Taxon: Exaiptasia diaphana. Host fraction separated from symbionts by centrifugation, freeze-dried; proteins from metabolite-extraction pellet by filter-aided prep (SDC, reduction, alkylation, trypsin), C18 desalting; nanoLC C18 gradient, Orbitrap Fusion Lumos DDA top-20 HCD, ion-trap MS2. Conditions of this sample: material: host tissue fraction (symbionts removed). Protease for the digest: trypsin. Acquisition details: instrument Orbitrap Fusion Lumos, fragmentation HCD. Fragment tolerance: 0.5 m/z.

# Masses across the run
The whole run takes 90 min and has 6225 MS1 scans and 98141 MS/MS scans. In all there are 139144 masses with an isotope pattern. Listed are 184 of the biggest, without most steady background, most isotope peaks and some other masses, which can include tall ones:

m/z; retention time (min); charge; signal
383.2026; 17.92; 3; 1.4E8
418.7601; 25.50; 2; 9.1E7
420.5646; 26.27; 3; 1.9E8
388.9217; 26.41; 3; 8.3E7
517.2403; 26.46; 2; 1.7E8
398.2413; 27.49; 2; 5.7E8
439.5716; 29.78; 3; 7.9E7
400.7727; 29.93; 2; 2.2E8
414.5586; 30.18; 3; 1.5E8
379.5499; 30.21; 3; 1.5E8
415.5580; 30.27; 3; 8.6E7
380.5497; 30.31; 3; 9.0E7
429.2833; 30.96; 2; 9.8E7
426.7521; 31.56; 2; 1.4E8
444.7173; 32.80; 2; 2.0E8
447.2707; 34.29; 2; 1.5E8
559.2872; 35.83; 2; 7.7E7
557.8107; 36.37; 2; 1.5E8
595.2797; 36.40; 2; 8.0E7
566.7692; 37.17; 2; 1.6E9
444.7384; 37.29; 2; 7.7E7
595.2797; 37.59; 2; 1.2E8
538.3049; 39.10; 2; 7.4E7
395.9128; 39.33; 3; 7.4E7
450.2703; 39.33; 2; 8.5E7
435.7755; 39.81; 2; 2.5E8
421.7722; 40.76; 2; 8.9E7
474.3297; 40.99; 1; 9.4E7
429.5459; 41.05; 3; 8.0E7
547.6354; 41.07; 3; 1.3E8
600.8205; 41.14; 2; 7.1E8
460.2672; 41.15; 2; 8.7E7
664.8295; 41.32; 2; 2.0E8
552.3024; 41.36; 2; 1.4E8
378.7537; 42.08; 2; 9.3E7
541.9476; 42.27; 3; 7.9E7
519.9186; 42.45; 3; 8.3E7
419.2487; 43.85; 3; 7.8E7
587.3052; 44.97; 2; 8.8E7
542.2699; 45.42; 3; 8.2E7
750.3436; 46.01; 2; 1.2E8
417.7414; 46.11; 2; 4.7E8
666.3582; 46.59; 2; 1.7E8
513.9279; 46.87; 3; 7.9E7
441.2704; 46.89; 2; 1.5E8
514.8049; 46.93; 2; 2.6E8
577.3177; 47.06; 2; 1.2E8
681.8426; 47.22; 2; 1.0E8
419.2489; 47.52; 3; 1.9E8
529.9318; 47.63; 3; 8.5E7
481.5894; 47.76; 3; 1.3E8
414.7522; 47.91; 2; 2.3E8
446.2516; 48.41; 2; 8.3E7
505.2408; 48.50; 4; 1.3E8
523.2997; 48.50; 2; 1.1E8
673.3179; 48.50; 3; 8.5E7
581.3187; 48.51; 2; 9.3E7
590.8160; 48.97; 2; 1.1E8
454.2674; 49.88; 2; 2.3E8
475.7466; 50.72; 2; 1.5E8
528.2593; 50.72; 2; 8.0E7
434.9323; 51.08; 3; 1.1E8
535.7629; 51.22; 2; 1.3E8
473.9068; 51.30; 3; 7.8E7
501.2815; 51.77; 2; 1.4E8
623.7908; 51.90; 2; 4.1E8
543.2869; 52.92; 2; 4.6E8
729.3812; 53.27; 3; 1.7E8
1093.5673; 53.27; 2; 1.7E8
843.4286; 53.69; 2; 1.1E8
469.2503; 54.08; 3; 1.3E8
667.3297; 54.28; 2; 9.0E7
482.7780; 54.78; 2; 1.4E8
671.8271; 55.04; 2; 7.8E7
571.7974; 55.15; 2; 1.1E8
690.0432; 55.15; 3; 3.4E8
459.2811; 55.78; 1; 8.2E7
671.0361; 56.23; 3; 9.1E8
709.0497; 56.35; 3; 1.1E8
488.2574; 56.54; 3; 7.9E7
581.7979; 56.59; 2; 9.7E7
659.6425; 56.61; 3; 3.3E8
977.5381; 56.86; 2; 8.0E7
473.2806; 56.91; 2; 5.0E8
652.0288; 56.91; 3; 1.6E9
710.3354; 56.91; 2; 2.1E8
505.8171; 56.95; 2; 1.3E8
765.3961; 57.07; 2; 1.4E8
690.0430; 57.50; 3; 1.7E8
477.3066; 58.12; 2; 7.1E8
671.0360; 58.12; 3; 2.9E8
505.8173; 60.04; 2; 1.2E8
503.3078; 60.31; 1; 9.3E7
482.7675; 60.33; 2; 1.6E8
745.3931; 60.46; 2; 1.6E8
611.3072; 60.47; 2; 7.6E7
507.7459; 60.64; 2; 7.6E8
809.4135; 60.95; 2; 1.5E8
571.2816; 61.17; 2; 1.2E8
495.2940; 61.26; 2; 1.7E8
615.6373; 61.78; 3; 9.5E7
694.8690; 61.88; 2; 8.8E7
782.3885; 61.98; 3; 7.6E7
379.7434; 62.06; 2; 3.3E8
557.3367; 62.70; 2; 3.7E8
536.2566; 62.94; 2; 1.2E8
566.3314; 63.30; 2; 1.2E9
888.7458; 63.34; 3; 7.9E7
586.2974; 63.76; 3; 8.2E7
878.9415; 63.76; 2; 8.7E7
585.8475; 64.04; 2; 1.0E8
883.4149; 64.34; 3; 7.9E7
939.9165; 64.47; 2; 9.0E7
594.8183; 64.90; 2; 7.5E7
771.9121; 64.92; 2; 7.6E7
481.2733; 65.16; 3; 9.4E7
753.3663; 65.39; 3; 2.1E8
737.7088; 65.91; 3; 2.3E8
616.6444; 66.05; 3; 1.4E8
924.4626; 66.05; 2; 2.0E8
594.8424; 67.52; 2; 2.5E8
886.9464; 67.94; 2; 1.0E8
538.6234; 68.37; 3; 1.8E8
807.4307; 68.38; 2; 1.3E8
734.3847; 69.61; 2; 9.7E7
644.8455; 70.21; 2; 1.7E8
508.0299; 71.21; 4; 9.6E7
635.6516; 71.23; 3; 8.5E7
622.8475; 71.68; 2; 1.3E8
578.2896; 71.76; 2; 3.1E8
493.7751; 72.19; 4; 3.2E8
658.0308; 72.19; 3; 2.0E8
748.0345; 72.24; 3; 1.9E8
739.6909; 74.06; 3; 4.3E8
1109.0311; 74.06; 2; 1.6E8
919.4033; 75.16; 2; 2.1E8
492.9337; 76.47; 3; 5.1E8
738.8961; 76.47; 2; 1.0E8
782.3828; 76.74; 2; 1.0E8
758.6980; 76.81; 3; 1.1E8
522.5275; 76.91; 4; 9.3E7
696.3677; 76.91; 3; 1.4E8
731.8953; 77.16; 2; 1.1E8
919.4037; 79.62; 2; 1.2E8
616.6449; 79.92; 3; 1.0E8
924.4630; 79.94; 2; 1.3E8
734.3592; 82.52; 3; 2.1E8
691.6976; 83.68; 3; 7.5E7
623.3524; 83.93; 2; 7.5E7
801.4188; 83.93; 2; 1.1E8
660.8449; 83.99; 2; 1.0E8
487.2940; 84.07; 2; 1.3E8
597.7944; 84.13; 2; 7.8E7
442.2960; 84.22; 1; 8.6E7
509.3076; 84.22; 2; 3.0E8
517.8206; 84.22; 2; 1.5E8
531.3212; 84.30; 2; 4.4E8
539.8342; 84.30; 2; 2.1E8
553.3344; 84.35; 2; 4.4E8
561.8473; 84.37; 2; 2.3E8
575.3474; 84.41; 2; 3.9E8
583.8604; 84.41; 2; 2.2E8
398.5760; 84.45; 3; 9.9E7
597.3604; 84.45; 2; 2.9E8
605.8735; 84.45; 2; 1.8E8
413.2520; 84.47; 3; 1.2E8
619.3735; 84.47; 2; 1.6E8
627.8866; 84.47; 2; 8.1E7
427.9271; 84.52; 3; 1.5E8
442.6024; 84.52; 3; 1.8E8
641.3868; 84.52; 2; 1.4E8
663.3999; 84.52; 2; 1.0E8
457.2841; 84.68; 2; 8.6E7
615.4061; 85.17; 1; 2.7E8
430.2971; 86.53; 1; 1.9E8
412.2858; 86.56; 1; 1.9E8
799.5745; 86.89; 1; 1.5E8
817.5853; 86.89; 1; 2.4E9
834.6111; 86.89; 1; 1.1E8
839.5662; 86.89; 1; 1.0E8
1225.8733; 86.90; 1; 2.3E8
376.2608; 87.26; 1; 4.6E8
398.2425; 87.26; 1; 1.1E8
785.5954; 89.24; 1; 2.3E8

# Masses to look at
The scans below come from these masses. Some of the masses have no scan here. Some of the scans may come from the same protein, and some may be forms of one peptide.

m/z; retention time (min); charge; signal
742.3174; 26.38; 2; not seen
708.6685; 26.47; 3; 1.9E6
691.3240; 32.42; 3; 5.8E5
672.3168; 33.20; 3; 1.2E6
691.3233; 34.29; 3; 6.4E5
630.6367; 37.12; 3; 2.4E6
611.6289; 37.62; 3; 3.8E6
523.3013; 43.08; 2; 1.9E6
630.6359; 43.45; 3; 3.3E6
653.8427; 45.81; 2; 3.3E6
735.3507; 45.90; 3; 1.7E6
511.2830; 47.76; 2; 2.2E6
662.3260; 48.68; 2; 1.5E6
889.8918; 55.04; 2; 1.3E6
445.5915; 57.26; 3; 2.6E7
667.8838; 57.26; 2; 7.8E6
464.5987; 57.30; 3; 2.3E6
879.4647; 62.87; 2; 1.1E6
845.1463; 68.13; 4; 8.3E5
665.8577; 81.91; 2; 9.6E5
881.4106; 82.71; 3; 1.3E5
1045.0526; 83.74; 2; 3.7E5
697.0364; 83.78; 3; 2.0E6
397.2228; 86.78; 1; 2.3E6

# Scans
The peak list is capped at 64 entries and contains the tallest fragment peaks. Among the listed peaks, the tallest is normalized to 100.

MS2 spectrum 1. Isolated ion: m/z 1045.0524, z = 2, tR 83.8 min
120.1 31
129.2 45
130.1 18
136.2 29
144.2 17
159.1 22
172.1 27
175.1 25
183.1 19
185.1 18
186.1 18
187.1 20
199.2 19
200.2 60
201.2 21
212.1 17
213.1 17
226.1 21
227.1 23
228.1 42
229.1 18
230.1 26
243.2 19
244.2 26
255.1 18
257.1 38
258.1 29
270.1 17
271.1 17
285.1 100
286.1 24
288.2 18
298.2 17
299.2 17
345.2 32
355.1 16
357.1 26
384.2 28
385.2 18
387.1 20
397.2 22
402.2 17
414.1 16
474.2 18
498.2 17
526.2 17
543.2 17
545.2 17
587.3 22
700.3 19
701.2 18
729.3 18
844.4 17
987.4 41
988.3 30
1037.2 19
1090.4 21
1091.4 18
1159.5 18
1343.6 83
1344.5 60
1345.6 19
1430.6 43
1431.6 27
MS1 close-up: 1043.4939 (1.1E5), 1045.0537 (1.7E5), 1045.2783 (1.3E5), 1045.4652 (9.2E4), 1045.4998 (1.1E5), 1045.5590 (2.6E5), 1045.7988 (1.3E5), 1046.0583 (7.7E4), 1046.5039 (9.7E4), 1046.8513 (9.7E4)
Assignments: y1 +R 175.1; y2 +I 288.2; y3 +G 345.2; y4 +E 474.2; y5 +L 587.3; y6 +I 700.3; y11 1159.5; y13 +PS 1343.6; y14 +S 1430.6; b2 +NG 172.1; b3 +L 285.1; b4 +V 384.2; y2-H2O 270.1; y2-NH3 271.1; b7-NH3 729.3; a2 144.2; a3 257.1; b10 or y9 987.4; F immonium 120.1; y13 isotope 1344.5; y14 isotope 1431.6
Plausible peptides:
1) NGLVQFSPSGDSTVILEGIR - 99%

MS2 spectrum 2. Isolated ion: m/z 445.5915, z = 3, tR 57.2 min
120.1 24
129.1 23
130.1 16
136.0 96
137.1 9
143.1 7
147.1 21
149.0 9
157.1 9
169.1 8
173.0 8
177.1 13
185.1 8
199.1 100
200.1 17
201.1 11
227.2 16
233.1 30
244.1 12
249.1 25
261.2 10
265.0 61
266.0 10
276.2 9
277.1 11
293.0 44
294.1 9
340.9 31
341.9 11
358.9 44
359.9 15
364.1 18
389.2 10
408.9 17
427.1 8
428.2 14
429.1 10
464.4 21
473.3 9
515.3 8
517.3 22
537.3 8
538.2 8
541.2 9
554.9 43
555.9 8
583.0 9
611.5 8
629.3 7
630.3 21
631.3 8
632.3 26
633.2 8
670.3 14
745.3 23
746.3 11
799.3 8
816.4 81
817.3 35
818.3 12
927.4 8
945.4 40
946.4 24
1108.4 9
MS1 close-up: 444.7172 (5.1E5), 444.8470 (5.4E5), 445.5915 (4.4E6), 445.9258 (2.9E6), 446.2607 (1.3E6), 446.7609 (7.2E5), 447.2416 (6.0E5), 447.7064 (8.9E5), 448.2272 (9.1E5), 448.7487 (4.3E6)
Assignments: y1 +K 147.1; y2 +E 276.2; y3 +L 389.2; y4 +K 517.3; y5 +D 632.3; y6 +I 745.3; y7 +A 816.4; y7^2 408.9; y8 +E 945.4; y8^2 473.3; y9 +Y 1108.4; y9^2 554.9; y10^2 +I 611.5; b2 +LI 227.2; y7-NH3 799.3; y8-H2O 927.4; a2 199.1; Y immonium 136.0; y5 isotope 633.2; y6 isotope 746.3; y7 isotope 817.3
Plausible peptides:
1) LIYEAIDKLEK - 99%

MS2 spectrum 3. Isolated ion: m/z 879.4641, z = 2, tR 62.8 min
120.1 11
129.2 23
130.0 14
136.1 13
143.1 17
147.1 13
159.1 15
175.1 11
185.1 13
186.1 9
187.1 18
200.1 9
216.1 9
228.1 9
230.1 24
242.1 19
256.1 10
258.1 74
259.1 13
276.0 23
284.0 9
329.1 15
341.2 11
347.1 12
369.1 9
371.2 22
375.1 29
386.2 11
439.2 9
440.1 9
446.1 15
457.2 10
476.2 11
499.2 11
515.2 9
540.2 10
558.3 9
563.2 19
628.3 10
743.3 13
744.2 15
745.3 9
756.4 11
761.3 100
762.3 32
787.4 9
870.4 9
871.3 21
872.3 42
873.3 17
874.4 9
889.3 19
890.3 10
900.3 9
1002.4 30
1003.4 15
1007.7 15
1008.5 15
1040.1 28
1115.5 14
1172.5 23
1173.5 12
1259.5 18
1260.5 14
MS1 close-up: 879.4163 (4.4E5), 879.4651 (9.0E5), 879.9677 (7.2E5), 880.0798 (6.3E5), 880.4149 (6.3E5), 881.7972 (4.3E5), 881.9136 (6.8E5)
Assignments: y1 +K 147.1; y5 476.2; y6 +S 563.2; y8 +PT 761.3; y9 +Q 889.3; y10 +I 1002.4; y11 +L 1115.5; y12 +G 1172.5; y13 +S 1259.5; b2 +AW 258.1; b3 +L 371.2; b4 +Q 499.2; b7 +SGL 756.4; y2-NH3 187.1; y8-H2O 743.3; y8-NH3 744.2; y9-NH3 872.3; a2 230.1; a5 or y11^2 558.3; parent-H2O^2 870.4; W immonium 159.1; y8-NH3 isotope 745.3; y8 isotope 762.3; y9-NH3 isotope 873.3; y9 isotope 890.3; y10 isotope 1003.4; y12 isotope 1173.5; y13 isotope 1260.5
Plausible peptides:
1) AWLQSGLIQPTSGNTGK - 99%

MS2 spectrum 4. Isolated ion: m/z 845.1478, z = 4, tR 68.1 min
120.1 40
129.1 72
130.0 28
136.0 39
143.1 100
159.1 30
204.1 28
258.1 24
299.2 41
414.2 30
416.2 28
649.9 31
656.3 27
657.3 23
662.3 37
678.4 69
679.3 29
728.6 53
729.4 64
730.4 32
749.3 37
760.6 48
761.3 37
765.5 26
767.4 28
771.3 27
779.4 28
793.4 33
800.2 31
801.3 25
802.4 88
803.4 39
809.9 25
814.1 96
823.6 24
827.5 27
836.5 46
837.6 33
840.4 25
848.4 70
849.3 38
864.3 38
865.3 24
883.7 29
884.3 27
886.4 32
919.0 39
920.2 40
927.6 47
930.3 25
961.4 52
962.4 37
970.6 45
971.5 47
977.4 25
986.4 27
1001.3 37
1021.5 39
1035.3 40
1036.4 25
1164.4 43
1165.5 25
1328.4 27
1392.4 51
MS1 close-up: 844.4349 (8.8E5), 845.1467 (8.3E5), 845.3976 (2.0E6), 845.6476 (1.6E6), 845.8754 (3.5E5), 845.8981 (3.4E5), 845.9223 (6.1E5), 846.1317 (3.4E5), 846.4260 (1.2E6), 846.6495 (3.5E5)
Assignments: y2 +GK 204.1; y8 749.3; y9 +H 886.4; y10 +D 1001.3; y13^2 +PSI 649.9; y14^2 +G 678.4; y16^2 +FT 802.4; y17^2 +Y 884.3; y18^2 +S 927.6; y20^2 +TS 1021.5; b7 848.4; a2 or y1-H2O 129.1; y7 or b6 662.3; b8 or b18^2 961.4; F immonium 120.1; Y immonium 136.0; W immonium 159.1; b7 isotope 849.3
Plausible peptides:
1) VGDKFDWISGSGSTSSYFTGPSIDHSTGTAQGK - 99%

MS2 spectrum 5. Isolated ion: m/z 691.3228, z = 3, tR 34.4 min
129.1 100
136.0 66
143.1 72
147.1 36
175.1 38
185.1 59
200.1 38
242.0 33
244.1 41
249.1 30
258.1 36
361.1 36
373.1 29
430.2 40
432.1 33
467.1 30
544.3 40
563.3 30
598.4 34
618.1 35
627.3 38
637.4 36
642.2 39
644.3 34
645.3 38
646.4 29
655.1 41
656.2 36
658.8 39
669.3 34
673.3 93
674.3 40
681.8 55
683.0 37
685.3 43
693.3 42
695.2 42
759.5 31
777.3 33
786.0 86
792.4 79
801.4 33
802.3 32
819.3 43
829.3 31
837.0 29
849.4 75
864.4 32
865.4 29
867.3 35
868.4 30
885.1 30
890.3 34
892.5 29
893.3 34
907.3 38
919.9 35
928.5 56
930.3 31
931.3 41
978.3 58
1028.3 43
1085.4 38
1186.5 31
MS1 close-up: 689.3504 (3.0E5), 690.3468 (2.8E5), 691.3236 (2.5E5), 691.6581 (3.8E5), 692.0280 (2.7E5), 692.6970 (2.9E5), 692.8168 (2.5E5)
Assignments: y1 +K 147.1; y6 644.3; y7 +D 759.5; y9 +AT 931.3; y10 +P 1028.3; y11 +G 1085.4; y12 +T 1186.5; y13^2 +S 637.4; y16^2 +PSL 786.0; y19^2 +GGT 893.3; a4 373.1; parent-H2O^3 685.3
Plausible peptides:
1) D[Carbamidomethyl]NGGTPSLSTGPATDHTTGTK - 40%
2) [Carbamidomethyl]-DNGGTPSLSTGPATDHTTGTK - 25%
3) none of these - 35%
The doubt is over which residue is modified.

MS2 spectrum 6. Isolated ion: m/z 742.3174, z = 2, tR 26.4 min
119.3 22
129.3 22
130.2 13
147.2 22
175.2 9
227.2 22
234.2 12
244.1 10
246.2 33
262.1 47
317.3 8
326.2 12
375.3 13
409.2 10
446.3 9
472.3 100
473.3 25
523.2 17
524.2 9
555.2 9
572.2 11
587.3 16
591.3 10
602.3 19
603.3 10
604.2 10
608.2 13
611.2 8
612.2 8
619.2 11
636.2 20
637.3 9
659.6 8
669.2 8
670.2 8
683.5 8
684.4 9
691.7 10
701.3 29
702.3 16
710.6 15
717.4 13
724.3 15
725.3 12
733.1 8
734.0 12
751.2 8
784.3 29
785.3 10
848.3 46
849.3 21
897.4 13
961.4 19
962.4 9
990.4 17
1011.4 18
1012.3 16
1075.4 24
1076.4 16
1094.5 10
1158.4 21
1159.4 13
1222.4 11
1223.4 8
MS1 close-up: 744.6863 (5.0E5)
Assignments: y1 +K 147.2; y2 +V 246.2; y3 +E 375.3; y4 +P 472.3; y5 +D 587.3; y6 +N 701.3; y7 +M[Oxidation] 848.3; y8 +I 961.4; y9 +N 1075.4; y10 +M[Oxidation] 1222.4; b2 +TC[Carbamidomethyl] 262.1; b3 +M[Oxidation] 409.2; b4 +N 523.2; b5 +I 636.2; b7 +M[Oxidation]N 897.4; b2-H2O 244.1; b5-NH3 619.2; a5 608.2; parent-H2O^2 733.1; y4 isotope 473.3; b5 isotope 637.3; y6 isotope 702.3; y7 isotope 849.3; y8 isotope 962.4; y9 isotope 1076.4; y10 isotope 1223.4
Plausible peptides:
1) TC[Carbamidomethyl]M[Oxidation]NIM[Oxidation]NDPEVK - 99%

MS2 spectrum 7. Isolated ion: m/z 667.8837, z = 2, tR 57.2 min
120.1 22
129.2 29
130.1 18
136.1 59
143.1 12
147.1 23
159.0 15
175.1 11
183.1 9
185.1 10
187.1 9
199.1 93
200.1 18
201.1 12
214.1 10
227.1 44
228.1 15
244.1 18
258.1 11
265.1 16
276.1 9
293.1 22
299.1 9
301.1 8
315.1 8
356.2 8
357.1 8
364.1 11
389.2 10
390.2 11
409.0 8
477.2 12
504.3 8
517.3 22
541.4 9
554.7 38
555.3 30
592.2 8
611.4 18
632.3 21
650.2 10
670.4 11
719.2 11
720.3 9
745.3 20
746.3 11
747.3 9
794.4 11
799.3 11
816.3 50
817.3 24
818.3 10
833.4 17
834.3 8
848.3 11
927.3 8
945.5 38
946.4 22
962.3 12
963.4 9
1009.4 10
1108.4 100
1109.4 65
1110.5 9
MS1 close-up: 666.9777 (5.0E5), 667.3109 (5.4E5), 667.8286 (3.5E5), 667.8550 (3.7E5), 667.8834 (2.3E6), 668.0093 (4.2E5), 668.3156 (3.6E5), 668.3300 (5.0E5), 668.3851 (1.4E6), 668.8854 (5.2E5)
Same neutral mass as scan 2, at another charge and at about the same time. The peaks in common include scan 2's y4, y5, y6, y7, y8, y9, y9^2 and y10^2.
Assignments: y1 +K 147.1; y2 +E 276.1; y3 +L 389.2; y4 +K 517.3; y5 +D 632.3; y6 +I 745.3; y7 +A 816.3; y8 +E 945.5; y9 +Y 1108.4; y9^2 554.7; y10^2 +I 611.4; b2 +LI 227.1; b3 +Y 390.2; y2-H2O 258.1; y7-NH3 799.3; a2 199.1; Y immonium 136.1; y6 isotope 746.3; y7 isotope 817.3; y9 isotope 1109.4
Plausible peptides:
1) LIYEAIDKLEK - 99%

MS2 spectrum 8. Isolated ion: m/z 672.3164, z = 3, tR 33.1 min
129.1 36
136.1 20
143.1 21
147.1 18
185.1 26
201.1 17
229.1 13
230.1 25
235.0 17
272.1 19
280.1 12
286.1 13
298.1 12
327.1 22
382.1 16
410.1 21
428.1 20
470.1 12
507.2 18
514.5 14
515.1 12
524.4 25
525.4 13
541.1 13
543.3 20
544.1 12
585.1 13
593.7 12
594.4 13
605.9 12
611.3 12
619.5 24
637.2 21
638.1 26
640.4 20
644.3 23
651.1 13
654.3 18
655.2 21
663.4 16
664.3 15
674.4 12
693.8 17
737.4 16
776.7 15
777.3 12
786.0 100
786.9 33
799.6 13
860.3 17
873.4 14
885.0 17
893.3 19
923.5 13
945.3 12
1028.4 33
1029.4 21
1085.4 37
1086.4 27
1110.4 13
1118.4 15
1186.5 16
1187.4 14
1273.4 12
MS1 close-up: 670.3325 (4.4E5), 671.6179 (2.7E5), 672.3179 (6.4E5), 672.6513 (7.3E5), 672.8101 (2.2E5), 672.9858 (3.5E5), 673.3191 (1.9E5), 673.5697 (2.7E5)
Assignments: y1 +K 147.1; y5 507.2; y6 +H 644.3; y8 +TD 860.3; y10 +PA 1028.4; y11 +G 1085.4; y12 +T 1186.5; y12^2 593.7; y13^2 +S 637.2; y14^2 +L 693.8; y15^2 +S 737.4; y16^2 +P 786.0; y19^2 +GGT 893.3; b2 +DN 230.1; y1-H2O 129.1; b4-NH3 327.1; b5-NH3 428.1; b7-H2O 611.3; y10 isotope 1029.4; y11 isotope 1086.4; y12 isotope 1187.4
Plausible peptides:
1) DNGGTPSLSTGPATDHTTGTK - 99%

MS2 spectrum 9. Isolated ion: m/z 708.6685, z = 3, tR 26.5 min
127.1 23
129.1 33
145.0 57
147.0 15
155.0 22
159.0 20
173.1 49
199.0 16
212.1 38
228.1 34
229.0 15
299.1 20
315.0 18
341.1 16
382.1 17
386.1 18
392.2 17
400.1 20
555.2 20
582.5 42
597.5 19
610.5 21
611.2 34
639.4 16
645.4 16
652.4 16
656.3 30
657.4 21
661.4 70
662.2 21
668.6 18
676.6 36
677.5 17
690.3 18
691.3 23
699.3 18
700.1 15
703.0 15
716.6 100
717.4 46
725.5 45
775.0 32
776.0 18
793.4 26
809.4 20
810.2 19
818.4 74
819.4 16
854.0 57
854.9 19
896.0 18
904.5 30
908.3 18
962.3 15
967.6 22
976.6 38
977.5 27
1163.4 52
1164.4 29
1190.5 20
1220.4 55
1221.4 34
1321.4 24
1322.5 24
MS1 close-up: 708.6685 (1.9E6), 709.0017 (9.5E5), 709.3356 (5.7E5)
Assignments: y1 +K 147.0; y4 +GTS 392.2; y5 +Y 555.2; y6 +T 656.3; y7 +H 793.4; y8 +D 908.3; y11 +PSA 1163.4; y11^2 582.5; y12^2 +G 611.2; y13 +T 1321.4; y13^2 661.4; y14^2 +Q 725.5; y15^2 +V 775.0; y16^2 +S 818.4; y17^2 +A 854.0; y20^2 +GST 976.6; b2 +AT 173.1; y1-H2O 129.1; y6-NH3 639.4; y13-H2O^2 652.4; y16-H2O^2 809.4; y20-H2O^2 967.6; b2-H2O 155.0; b3-H2O 212.1; b4-H2O 299.1; b5-H2O 400.1; a2 145.0; b10 or y18^2 904.5; parent-H2O^3 703.0; y11 isotope 1164.4; y13 isotope 1322.5
Plausible peptides:
1) ATGSTASVQTGPSADHTYGTSK - 99%

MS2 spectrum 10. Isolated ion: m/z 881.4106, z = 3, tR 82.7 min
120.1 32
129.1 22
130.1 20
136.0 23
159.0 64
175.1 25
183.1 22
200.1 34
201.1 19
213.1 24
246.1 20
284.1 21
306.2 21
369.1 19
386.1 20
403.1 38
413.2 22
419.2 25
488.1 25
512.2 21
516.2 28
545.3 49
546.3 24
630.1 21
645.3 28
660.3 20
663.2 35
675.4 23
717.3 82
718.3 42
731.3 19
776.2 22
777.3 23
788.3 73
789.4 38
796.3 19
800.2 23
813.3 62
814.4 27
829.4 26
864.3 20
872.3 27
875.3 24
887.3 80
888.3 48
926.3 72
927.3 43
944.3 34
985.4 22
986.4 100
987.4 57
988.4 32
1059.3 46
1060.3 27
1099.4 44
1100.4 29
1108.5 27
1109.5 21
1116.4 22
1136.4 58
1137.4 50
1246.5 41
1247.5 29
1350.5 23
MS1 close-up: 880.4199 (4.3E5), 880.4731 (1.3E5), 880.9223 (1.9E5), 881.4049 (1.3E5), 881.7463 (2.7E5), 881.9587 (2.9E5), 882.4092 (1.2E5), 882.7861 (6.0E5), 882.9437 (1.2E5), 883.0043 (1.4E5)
Assignments: y2 +GH 213.1; y4 +AE 413.2; y8 800.2; y9 +S 887.3; y10 +G 944.3; y11 +D 1059.3; b3 +RPD 369.1; b7 813.3; b8 +L 926.3; b9^2 +P 512.2; b10 +I 1136.4; b7-NH3 796.3; a1 129.1; parent-H2O^3 875.3; F immonium 120.1; W immonium 159.0; b7 isotope 814.4; y9 isotope 888.3; b8 isotope 927.3; y11 isotope 1060.3
Plausible peptides:
1) RPDSIEDLPIWNFDGSSTAQAEGH - 99%

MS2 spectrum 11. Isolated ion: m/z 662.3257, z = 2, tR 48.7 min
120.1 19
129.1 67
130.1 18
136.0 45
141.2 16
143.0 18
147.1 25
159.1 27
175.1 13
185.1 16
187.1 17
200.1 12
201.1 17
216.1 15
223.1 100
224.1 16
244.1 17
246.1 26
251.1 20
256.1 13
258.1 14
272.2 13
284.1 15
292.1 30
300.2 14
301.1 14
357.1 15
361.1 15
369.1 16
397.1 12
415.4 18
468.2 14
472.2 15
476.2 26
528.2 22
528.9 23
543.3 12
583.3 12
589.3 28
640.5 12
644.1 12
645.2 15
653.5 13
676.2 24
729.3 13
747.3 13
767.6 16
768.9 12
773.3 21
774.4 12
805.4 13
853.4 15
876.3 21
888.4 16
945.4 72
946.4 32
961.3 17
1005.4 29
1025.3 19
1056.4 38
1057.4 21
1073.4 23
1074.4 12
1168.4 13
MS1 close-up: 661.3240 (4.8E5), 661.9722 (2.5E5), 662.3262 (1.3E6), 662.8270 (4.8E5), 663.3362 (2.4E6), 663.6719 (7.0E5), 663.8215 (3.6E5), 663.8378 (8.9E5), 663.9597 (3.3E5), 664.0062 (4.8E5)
Assignments: y1 +K 147.1; y2 +V 246.1; y4 +DD 476.2; y5 +I 589.3; y7 +IA 773.3; y8 +D 888.4; y9 +G 945.4; y10 +Q 1073.4; b2 +SY 251.1; y1-H2O 129.1; a2 223.1; y3 or b3-H2O 361.1; parent-H2O^2 653.5; Y immonium 136.0; y7 isotope 774.4; y9 isotope 946.4; y10 isotope 1074.4
Plausible peptides:
1) SYQGDIAIDDVK - 99%

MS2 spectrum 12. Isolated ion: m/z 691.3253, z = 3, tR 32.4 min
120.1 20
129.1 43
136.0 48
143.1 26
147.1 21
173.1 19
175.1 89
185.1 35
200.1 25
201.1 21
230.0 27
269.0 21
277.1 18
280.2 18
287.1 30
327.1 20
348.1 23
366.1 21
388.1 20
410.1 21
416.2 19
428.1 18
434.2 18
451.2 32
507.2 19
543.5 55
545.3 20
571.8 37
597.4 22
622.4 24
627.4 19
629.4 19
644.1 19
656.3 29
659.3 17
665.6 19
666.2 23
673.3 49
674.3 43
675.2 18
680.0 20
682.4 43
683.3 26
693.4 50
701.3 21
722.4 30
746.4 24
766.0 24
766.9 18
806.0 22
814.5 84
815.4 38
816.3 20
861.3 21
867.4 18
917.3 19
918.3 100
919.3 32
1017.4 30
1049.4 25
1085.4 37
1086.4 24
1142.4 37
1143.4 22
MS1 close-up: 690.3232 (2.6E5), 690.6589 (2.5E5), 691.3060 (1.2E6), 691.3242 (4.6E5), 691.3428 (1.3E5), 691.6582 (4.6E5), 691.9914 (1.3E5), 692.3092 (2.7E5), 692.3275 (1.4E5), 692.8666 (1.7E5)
Compared with scan 8, this peptide measures about 57.03 Da heavier. Recurring here: scan 8's b2, y1 and y5. Moved by the same mass, divided by the ion's charge: that scan's y6 to 701.3, y8 to 917.3, y10 to 1085.4, y11 to 1142.4, y12^2 to 622.4.
Assignments: y1 +K 147.1; y5 507.2; y6 +H[Carbamidomethyl] 701.3; y8 +TD 917.3; y10 +PA 1085.4; y11 +G 1142.4; y11^2 571.8; y12^2 +T 622.4; y13^2 +S 666.2; y14^2 +L 722.4; y15^2 +S 766.0; y16^2 +P 814.5; b2 +DN 230.0; b3 +G 287.1; y1-H2O 129.1; y4-H2O 388.1; b3-H2O 269.0; b4-NH3 327.1; b5-NH3 428.1; y10^2 or y16^3 543.5; y10 isotope 1086.4; y11 isotope 1143.4
Plausible peptides:
1) DNGGTPSLSTGPATDH[Carbamidomethyl]TTGTK - 65%
2) DNGGTPSLSTGPATD[Carbamidomethyl]HTTGTK - 10%
3) none of these - 25%
The doubt is over which residue is modified.

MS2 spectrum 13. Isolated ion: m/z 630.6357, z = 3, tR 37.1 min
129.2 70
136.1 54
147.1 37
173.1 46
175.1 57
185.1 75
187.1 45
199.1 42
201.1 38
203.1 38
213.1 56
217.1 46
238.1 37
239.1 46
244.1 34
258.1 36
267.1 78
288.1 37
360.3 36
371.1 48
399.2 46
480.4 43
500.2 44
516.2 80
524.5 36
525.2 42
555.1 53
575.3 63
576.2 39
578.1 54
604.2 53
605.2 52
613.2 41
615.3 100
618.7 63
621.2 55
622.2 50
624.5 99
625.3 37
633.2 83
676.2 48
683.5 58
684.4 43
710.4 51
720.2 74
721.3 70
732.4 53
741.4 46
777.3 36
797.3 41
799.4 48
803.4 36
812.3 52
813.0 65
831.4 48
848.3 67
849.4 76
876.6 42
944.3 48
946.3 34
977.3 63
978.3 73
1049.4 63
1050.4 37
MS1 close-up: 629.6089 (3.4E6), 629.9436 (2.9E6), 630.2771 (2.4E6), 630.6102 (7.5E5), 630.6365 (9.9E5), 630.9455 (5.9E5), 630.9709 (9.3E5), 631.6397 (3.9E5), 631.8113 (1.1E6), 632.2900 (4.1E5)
Assignments: y1 +R 175.1; y3 +AN 360.3; y5 +GV 516.2; y6 +H[Carbamidomethyl] 710.4; y7 +S 797.3; y8 +F 944.3; y10^2 +YQ 618.7; y14^2 812.3; b2 +HE 267.1; b8 946.3; a2 239.1; Y immonium 136.1
Plausible peptides:
1) HETSSIYQFSH[Carbamidomethyl]GVANR - 75%
2) none of these - 25%

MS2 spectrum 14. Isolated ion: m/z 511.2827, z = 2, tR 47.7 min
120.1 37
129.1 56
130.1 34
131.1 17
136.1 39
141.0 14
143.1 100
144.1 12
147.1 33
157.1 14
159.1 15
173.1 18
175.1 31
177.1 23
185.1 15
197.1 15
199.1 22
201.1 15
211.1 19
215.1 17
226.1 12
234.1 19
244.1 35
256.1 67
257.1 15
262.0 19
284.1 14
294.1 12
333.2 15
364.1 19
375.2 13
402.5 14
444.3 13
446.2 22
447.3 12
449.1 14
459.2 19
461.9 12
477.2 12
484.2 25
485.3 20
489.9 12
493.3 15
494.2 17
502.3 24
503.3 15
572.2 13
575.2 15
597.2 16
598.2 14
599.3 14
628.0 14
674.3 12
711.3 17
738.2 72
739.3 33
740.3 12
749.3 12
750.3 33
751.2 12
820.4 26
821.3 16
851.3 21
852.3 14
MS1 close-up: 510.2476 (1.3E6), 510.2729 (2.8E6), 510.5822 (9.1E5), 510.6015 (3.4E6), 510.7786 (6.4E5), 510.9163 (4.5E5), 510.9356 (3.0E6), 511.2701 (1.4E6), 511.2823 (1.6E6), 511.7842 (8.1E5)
Assignments: none
Plausible peptides: not identified

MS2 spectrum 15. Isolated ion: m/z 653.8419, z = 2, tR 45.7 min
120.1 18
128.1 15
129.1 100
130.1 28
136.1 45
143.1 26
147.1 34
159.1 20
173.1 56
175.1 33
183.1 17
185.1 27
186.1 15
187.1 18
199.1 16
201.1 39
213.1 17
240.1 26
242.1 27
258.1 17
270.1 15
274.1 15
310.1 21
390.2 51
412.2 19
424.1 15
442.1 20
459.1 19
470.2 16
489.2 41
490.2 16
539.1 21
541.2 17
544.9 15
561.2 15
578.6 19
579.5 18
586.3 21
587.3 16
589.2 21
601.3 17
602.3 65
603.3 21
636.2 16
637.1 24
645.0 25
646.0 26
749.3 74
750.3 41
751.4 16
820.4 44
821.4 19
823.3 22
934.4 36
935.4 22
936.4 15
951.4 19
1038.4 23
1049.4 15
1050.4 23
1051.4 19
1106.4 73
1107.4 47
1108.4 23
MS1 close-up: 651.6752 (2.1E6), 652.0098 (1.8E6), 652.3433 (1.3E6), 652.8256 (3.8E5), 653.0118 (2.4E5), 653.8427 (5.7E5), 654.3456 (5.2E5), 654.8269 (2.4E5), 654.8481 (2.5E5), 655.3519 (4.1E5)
Assignments: y1 +R 175.1; y3 +SQ 390.2; y4 +V 489.2; y5 +L 602.3; y6 +F 749.3; y7 +A 820.4; y8 +N 934.4; y9 +D 1049.4; y10 +G 1106.4; b2 +VT 201.1; b3 +G 258.1; b2-H2O 183.1; b3-H2O 240.1; b5-NH3 470.2; b6-NH3 541.2; a2 173.1; a5 459.1; parent-H2O^2 645.0; F immonium 120.1; y4 isotope 490.2; y5 isotope 603.3; y6 isotope 750.3; y7 isotope 821.4; y8 isotope 935.4; y10 isotope 1107.4
Plausible peptides:
1) VTGDNAFLVSQR - 99%

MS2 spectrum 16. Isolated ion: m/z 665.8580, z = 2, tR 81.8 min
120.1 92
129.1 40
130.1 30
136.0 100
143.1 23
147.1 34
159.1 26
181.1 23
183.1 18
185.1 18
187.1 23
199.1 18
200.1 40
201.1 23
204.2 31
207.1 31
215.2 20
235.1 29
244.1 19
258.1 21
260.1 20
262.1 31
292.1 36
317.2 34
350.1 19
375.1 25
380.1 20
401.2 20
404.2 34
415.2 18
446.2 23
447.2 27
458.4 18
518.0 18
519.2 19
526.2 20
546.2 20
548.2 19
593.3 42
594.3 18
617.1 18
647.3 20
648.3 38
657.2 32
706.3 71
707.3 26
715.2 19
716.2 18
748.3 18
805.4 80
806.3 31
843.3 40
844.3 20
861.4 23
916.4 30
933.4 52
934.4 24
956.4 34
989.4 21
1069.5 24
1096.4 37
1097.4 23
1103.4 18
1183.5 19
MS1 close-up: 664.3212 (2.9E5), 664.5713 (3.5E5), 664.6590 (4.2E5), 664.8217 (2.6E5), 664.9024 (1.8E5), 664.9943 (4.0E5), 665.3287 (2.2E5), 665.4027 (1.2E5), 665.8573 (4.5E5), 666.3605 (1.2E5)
Assignments: y1 +K 147.1; y2 +I 260.1; y3 +G 317.2; y4 +E 446.2; y5 +F 593.3; y6 +L 706.3; y7 +V 805.4; y8 +Q 933.4; y9 +Y 1096.4; y10 +S 1183.5; b2 +FS 235.1; b4 +YQ 526.2; y1-H2O 129.1; b3-H2O 380.1; a2 207.1; Y immonium 136.0; y5 isotope 594.3; y6 isotope 707.3; y7 isotope 806.3; y8 isotope 934.4; y9 isotope 1097.4
Plausible peptides:
1) FSYQVLFEGIK - 99%

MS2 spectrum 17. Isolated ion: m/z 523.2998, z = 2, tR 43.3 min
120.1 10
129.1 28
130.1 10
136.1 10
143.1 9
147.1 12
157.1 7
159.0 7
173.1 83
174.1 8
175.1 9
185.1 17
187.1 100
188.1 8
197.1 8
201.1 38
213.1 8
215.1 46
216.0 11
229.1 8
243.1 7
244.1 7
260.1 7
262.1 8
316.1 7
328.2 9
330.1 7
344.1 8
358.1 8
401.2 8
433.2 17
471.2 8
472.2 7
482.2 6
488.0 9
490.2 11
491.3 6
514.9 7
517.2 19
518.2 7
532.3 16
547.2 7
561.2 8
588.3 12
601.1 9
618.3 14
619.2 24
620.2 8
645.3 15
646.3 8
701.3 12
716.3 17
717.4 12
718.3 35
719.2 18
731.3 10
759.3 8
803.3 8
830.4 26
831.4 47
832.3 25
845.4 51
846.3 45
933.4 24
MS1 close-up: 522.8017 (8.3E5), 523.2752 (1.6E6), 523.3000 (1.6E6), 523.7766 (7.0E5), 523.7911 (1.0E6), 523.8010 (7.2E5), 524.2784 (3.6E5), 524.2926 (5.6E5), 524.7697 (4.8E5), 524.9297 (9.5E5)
Assignments: y1 +K 147.1; y5 433.2; y6 +V 532.3; y7 +L 645.3; y8 +A 716.3; y9 +E 845.4; b2 +TV 201.1; b3 +E 330.1; b4 +A 401.2; y1-H2O 129.1; y2-NH3 187.1; y4-H2O 328.2; a2 173.1; y7 isotope 646.3
Plausible peptides:
1) TVEALVSAAGK - 90%

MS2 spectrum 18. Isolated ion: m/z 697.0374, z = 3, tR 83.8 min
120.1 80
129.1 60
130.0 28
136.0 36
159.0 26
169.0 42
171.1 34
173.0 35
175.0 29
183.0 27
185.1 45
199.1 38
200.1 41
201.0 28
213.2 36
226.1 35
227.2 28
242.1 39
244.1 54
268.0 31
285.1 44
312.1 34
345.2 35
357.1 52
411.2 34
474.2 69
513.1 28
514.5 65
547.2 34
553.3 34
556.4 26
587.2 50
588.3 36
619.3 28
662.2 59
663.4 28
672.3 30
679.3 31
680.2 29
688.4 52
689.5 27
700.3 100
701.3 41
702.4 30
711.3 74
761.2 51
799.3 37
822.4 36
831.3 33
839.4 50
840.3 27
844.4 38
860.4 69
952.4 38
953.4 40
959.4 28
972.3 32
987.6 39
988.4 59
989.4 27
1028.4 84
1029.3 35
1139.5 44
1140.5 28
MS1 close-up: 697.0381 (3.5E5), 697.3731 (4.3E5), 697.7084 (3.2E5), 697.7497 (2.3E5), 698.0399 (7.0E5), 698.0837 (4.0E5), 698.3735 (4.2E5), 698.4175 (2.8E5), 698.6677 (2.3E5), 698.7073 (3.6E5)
Same neutral mass as scan 1, at another charge and at about the same time. The peaks in common include that scan's b3, y1, y3, y4, y5 and y6.
Assignments: y1 +R 175.0; y3 +GI 345.2; y4 +E 474.2; y5 +L 587.2; y6 +I 700.3; y7 +V 799.3; y9 +ST 987.6; y13^2 672.3; y18^2 959.4; y19^2 +G 988.4; b3 +NGL 285.1; F immonium 120.1; y6 isotope 701.3
Plausible peptides:
1) NGLVQFSPSGDSTVILEGIR - 99%

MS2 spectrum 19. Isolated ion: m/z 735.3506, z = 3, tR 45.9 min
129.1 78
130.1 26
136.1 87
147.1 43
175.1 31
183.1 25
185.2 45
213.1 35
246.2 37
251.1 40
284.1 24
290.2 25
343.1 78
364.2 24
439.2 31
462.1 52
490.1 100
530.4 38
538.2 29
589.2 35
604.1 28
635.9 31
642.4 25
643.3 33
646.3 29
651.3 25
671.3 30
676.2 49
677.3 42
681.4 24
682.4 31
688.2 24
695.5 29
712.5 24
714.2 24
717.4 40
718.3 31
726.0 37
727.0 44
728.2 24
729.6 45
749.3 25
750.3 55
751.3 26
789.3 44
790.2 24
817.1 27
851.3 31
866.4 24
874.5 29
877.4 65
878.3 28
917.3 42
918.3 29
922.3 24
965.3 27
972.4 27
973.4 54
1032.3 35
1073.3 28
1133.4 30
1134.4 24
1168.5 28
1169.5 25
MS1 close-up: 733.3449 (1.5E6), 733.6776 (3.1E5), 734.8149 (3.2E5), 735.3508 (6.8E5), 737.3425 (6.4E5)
Assignments: y1 +K 147.1; y4 +YLD 538.2; y6 +PD 750.3; y7 +T 851.3; y8 +N 965.3; y10^2 +NQ 604.1; y15^2 877.4; b2 +LH 251.1; b3 +I 364.2; b3^2 183.1; b7 749.3; b17^2 972.4; y1-H2O 129.1; parent-H2O^3 729.6; Y immonium 136.1; y6 isotope 751.3
Plausible peptides:
1) LHISPSNM[Oxidation]TNQNTPDYLDK - 99%

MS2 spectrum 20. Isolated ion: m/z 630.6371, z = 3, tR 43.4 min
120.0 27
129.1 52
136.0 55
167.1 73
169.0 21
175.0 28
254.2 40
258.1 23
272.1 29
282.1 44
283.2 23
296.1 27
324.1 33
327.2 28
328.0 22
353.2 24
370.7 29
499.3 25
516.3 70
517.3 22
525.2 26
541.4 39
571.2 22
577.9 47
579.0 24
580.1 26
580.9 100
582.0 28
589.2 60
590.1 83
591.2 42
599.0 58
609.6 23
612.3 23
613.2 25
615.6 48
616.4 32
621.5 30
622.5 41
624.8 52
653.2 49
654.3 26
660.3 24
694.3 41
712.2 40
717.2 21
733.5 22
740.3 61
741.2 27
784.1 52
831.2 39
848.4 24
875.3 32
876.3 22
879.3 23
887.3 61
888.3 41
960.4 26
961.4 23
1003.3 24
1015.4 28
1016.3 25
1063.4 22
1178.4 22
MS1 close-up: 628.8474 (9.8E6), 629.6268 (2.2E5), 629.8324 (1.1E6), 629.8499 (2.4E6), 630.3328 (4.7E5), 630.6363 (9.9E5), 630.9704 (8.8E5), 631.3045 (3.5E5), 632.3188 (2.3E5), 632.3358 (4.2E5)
Assignments: y1 +R 175.0; y5 516.3; y6 +H 653.2; y6^2 327.2; y7 +S 740.3; y7^2 370.7; y8 +F 887.3; y9 +Q 1015.4; y10 +Y 1178.4; y10^2 590.1; y13^2 +SSI 733.5; y14^2 +T 784.1; y15^2 +E 848.4; b2 +H[Carbamidomethyl]E 324.1; b5 +TSS 599.0; b6 +I 712.2; b7 +Y 875.3; b8 +Q 1003.3; y2-NH3 272.1; a1 167.1; a2 296.1; a5 571.2; y9-H2O^2 or y5-NH3 499.3; parent-H2O^3 624.8; F immonium 120.0; Y immonium 136.0; y5 isotope 517.3; y6 isotope 654.3; y7 isotope 741.2; b7 isotope 876.3; y8 isotope 888.3
Plausible peptides:
1) H[Carbamidomethyl]ETSSIYQFSHGVANR - 65%
2) [Carbamidomethyl]-HETSSIYQFSHGVANR - 15%
3) HE[Carbamidomethyl]TSSIYQFSHGVANR - 10%
The doubt is over which residue is modified.

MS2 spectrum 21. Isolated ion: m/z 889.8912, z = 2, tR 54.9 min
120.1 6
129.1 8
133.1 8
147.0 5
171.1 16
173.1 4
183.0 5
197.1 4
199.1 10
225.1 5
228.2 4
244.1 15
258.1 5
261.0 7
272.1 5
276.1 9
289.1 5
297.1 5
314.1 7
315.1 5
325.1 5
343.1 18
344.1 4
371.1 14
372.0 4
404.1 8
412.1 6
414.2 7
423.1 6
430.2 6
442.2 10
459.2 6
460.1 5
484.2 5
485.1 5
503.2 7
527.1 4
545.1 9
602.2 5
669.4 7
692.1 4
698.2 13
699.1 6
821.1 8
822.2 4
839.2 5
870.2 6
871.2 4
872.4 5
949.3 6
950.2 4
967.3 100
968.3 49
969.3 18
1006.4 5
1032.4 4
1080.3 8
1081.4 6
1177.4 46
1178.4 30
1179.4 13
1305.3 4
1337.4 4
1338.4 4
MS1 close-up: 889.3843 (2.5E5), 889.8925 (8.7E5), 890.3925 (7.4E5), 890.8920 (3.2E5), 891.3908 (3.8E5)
Assignments: y1 +K 147.0; y2 +E 276.1; y3 +F 423.1; y5 +C[Carbamidomethyl]D 698.2; y7 +GD 870.2; y8 +P 967.3; y8^2 484.2; y10 +PL 1177.4; y11 +C[Carbamidomethyl] 1337.4; y11^2 669.4; b2 +VV 199.1; b3 +D 314.1; b4 +G 371.1; b5 +A 442.2; b6 +C[Carbamidomethyl] 602.2; b11 1081.4; y1-H2O 129.1; y2-H2O 258.1; y8-H2O 949.3; b13-H2O 1338.4; a2 171.1; a4 343.1; a5 414.2; F immonium 120.1; b4 isotope 372.0; y7 isotope 871.2; y8 isotope 968.3; y10 isotope 1178.4
Plausible peptides:
1) VVDGAC[Carbamidomethyl]PLPGDC[Carbamidomethyl]DFEK - 99%

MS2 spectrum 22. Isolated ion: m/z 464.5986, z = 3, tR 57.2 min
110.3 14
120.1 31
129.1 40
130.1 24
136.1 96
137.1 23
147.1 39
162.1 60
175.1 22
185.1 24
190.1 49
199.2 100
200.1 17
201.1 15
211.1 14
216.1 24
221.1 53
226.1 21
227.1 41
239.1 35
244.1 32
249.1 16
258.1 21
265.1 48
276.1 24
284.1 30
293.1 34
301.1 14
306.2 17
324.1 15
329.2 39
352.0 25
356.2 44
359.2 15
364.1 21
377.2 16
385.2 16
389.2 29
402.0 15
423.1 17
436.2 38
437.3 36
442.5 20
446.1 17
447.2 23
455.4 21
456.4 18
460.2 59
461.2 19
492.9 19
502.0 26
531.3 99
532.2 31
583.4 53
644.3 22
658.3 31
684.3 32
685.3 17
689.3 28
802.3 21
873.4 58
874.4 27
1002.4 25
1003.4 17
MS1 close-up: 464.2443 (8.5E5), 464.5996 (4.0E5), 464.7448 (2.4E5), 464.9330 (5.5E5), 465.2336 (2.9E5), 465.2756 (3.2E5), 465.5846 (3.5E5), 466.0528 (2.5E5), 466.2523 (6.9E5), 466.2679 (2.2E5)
Compared with scan 7, this peptide measures about 57.02 Da heavier. Recurring here: scan 7's b2, y1, y2 and y3. Shifted by that mass, divided by the ion's charge: scan 7's y5 to 689.3, y6 to 802.3, y7 to 873.4, y8 to 1002.4, y9^2 to 583.4.
Assignments: y1 +K 147.1; y2 +E 276.1; y3 +L 389.2; y5 +D[Carbamidomethyl]K 689.3; y6 +I 802.3; y6^2 402.0; y7 +A 873.4; y8 +E 1002.4; y8^2 502.0; y9^2 +Y 583.4; b2 +LI 227.1; b6^2 352.0; y1-H2O 129.1; y2-H2O 258.1; a2 199.2; Y immonium 136.1; y7 isotope 874.4
Plausible peptides:
1) LIYEAID[Carbamidomethyl]KLEK - 60%
2) LIYEAIDK[Carbamidomethyl]LEK - 10%
3) none of these - 30%
The doubt is over which residue is modified.

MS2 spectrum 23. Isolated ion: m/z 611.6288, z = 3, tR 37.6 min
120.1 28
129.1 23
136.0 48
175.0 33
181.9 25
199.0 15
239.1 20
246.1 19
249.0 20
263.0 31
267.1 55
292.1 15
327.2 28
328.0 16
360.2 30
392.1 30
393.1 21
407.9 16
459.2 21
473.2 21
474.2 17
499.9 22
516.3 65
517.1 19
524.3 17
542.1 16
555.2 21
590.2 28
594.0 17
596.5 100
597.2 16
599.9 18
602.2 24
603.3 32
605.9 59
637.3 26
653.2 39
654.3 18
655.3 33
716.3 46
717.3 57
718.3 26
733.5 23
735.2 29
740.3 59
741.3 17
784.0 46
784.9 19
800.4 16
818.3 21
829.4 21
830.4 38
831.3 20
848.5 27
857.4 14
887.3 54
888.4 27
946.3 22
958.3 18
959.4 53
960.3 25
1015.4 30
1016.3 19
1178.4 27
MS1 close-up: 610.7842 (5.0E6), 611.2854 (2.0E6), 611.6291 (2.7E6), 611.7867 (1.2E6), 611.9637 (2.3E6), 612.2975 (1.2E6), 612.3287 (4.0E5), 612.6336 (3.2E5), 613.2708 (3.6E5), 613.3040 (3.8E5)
Assignments: y1 +R 175.0; y3 +AN 360.2; y4 +V 459.2; y5 +G 516.3; y6 +H 653.2; y6^2 327.2; y7 +S 740.3; y8 +F 887.3; y9 +Q 1015.4; y10 +Y 1178.4; y10^2 590.2; y13^2 +SSI 733.5; y14^2 +T 784.0; y15^2 +E 848.5; b2 +HE 267.1; b5 +TSS 542.1; b6 +I 655.3; b7 +Y 818.3; b8 +Q 946.3; b15^2 830.4; b2-H2O 249.0; b7-H2O 800.4; a2 239.1; b6-H2O or y11-H2O^2 637.3; parent-H2O^3 605.9; F immonium 120.1; Y immonium 136.0; y5 isotope 517.1; y6 isotope 654.3; y7 isotope 741.3; y8 isotope 888.4; y9 isotope 1016.3
Plausible peptides:
1) HETSSIYQFSHGVANR - 99%

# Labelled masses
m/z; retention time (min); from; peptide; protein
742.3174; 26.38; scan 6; TC[Carbamidomethyl]M[Oxidation]NIM[Oxidation]NDPEVK; Glutamine synthetase (A0A913X7C7)
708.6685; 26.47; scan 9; ATGSTASVQTGPSADHTYGTSK; MAM and LDL-receptor class A domain-containing protein 1-like (A0A913XHN7)
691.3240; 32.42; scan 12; DNGGTPSLSTGPATDH[Carbamidomethyl]TTGTK (uncertain); MAM and LDL-receptor class A domain-containing protein 1-like (A0A913XHN7), if the peptide is right
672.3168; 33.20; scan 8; DNGGTPSLSTGPATDHTTGTK; MAM and LDL-receptor class A domain-containing protein 1-like (A0A913XHN7)
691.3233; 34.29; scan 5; D[Carbamidomethyl]NGGTPSLSTGPATDHTTGTK (only a guess); MAM and LDL-receptor class A domain-containing protein 1-like (A0A913XHN7), if the peptide is right
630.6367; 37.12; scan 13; HETSSIYQFSH[Carbamidomethyl]GVANR (uncertain); Glutamine synthetase (A0A913X7C7), if the peptide is right
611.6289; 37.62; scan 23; HETSSIYQFSHGVANR; Glutamine synthetase (A0A913X7C7)
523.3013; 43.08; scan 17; TVEALVSAAGK; Peptidase M28 domain-containing protein (A0A913YQD5)
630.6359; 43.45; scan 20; H[Carbamidomethyl]ETSSIYQFSHGVANR (site uncertain); Glutamine synthetase (A0A913X7C7)
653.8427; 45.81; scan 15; VTGDNAFLVSQR; MAM and LDL-receptor class A domain-containing protein 1-like (A0A913XHN7)
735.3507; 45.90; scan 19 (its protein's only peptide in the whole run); LHISPSNM[Oxidation]TNQNTPDYLDK; histone deacetylase (A0A913X9C4) (rests on one peptide)
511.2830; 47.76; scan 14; unknown; -
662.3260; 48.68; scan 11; SYQGDIAIDDVK; MAM and LDL-receptor class A domain-containing protein 1-like (A0A913XHN7)
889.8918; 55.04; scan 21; VVDGAC[Carbamidomethyl]PLPGDC[Carbamidomethyl]DFEK; MAM and LDL-receptor class A domain-containing protein 1-like (A0A913XHN7)
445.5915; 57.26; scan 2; LIYEAIDKLEK; Glutamine synthetase (A0A913X7C7)
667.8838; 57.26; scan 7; LIYEAIDKLEK; Glutamine synthetase (A0A913X7C7)
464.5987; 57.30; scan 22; LIYEAID[Carbamidomethyl]KLEK (uncertain); Glutamine synthetase (A0A913X7C7), if the peptide is right
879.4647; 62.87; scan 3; AWLQSGLIQPTSGNTGK; MAM and LDL-receptor class A domain-containing protein 1-like (A0A913XHN7)
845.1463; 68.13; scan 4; VGDKFDWISGSGSTSSYFTGPSIDHSTGTAQGK; MAM and LDL-receptor class A domain-containing protein 1-like (A0A913XHN7)
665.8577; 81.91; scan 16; FSYQVLFEGIK; MAM and LDL-receptor class A domain-containing protein 1-like (A0A913XHN7)
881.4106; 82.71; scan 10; RPDSIEDLPIWNFDGSSTAQAEGH; Glutamine synthetase (A0A913X7C7)
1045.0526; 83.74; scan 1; NGLVQFSPSGDSTVILEGIR; MAM and LDL-receptor class A domain-containing protein 1-like (A0A913XHN7)
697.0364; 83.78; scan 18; NGLVQFSPSGDSTVILEGIR; MAM and LDL-receptor class A domain-containing protein 1-like (A0A913XHN7)
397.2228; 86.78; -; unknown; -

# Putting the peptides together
- Scans 1, 3, 4, 8, 9, 11, 15, 16, 18 and 21: 9 peptides of MAM and LDL-receptor class A domain-containing protein 1-like (A0A913XHN7). These scans cover residues 593-603, 606-617, 643-675, 686-697, 943-962, 1015-1036, 1145-1160, 1402-1418 and 1527-1547 of its 6965 residues. Scans 5 and 12 may belong here too.
- Scans 2, 6, 7, 10, 20 and 23: 4 peptides of Glutamine synthetase (A0A913X7C7). These scans cover residues 52-75, 118-129, 273-283 and 308-323 of its 369 residues. Scans 13 and 22 may belong here too.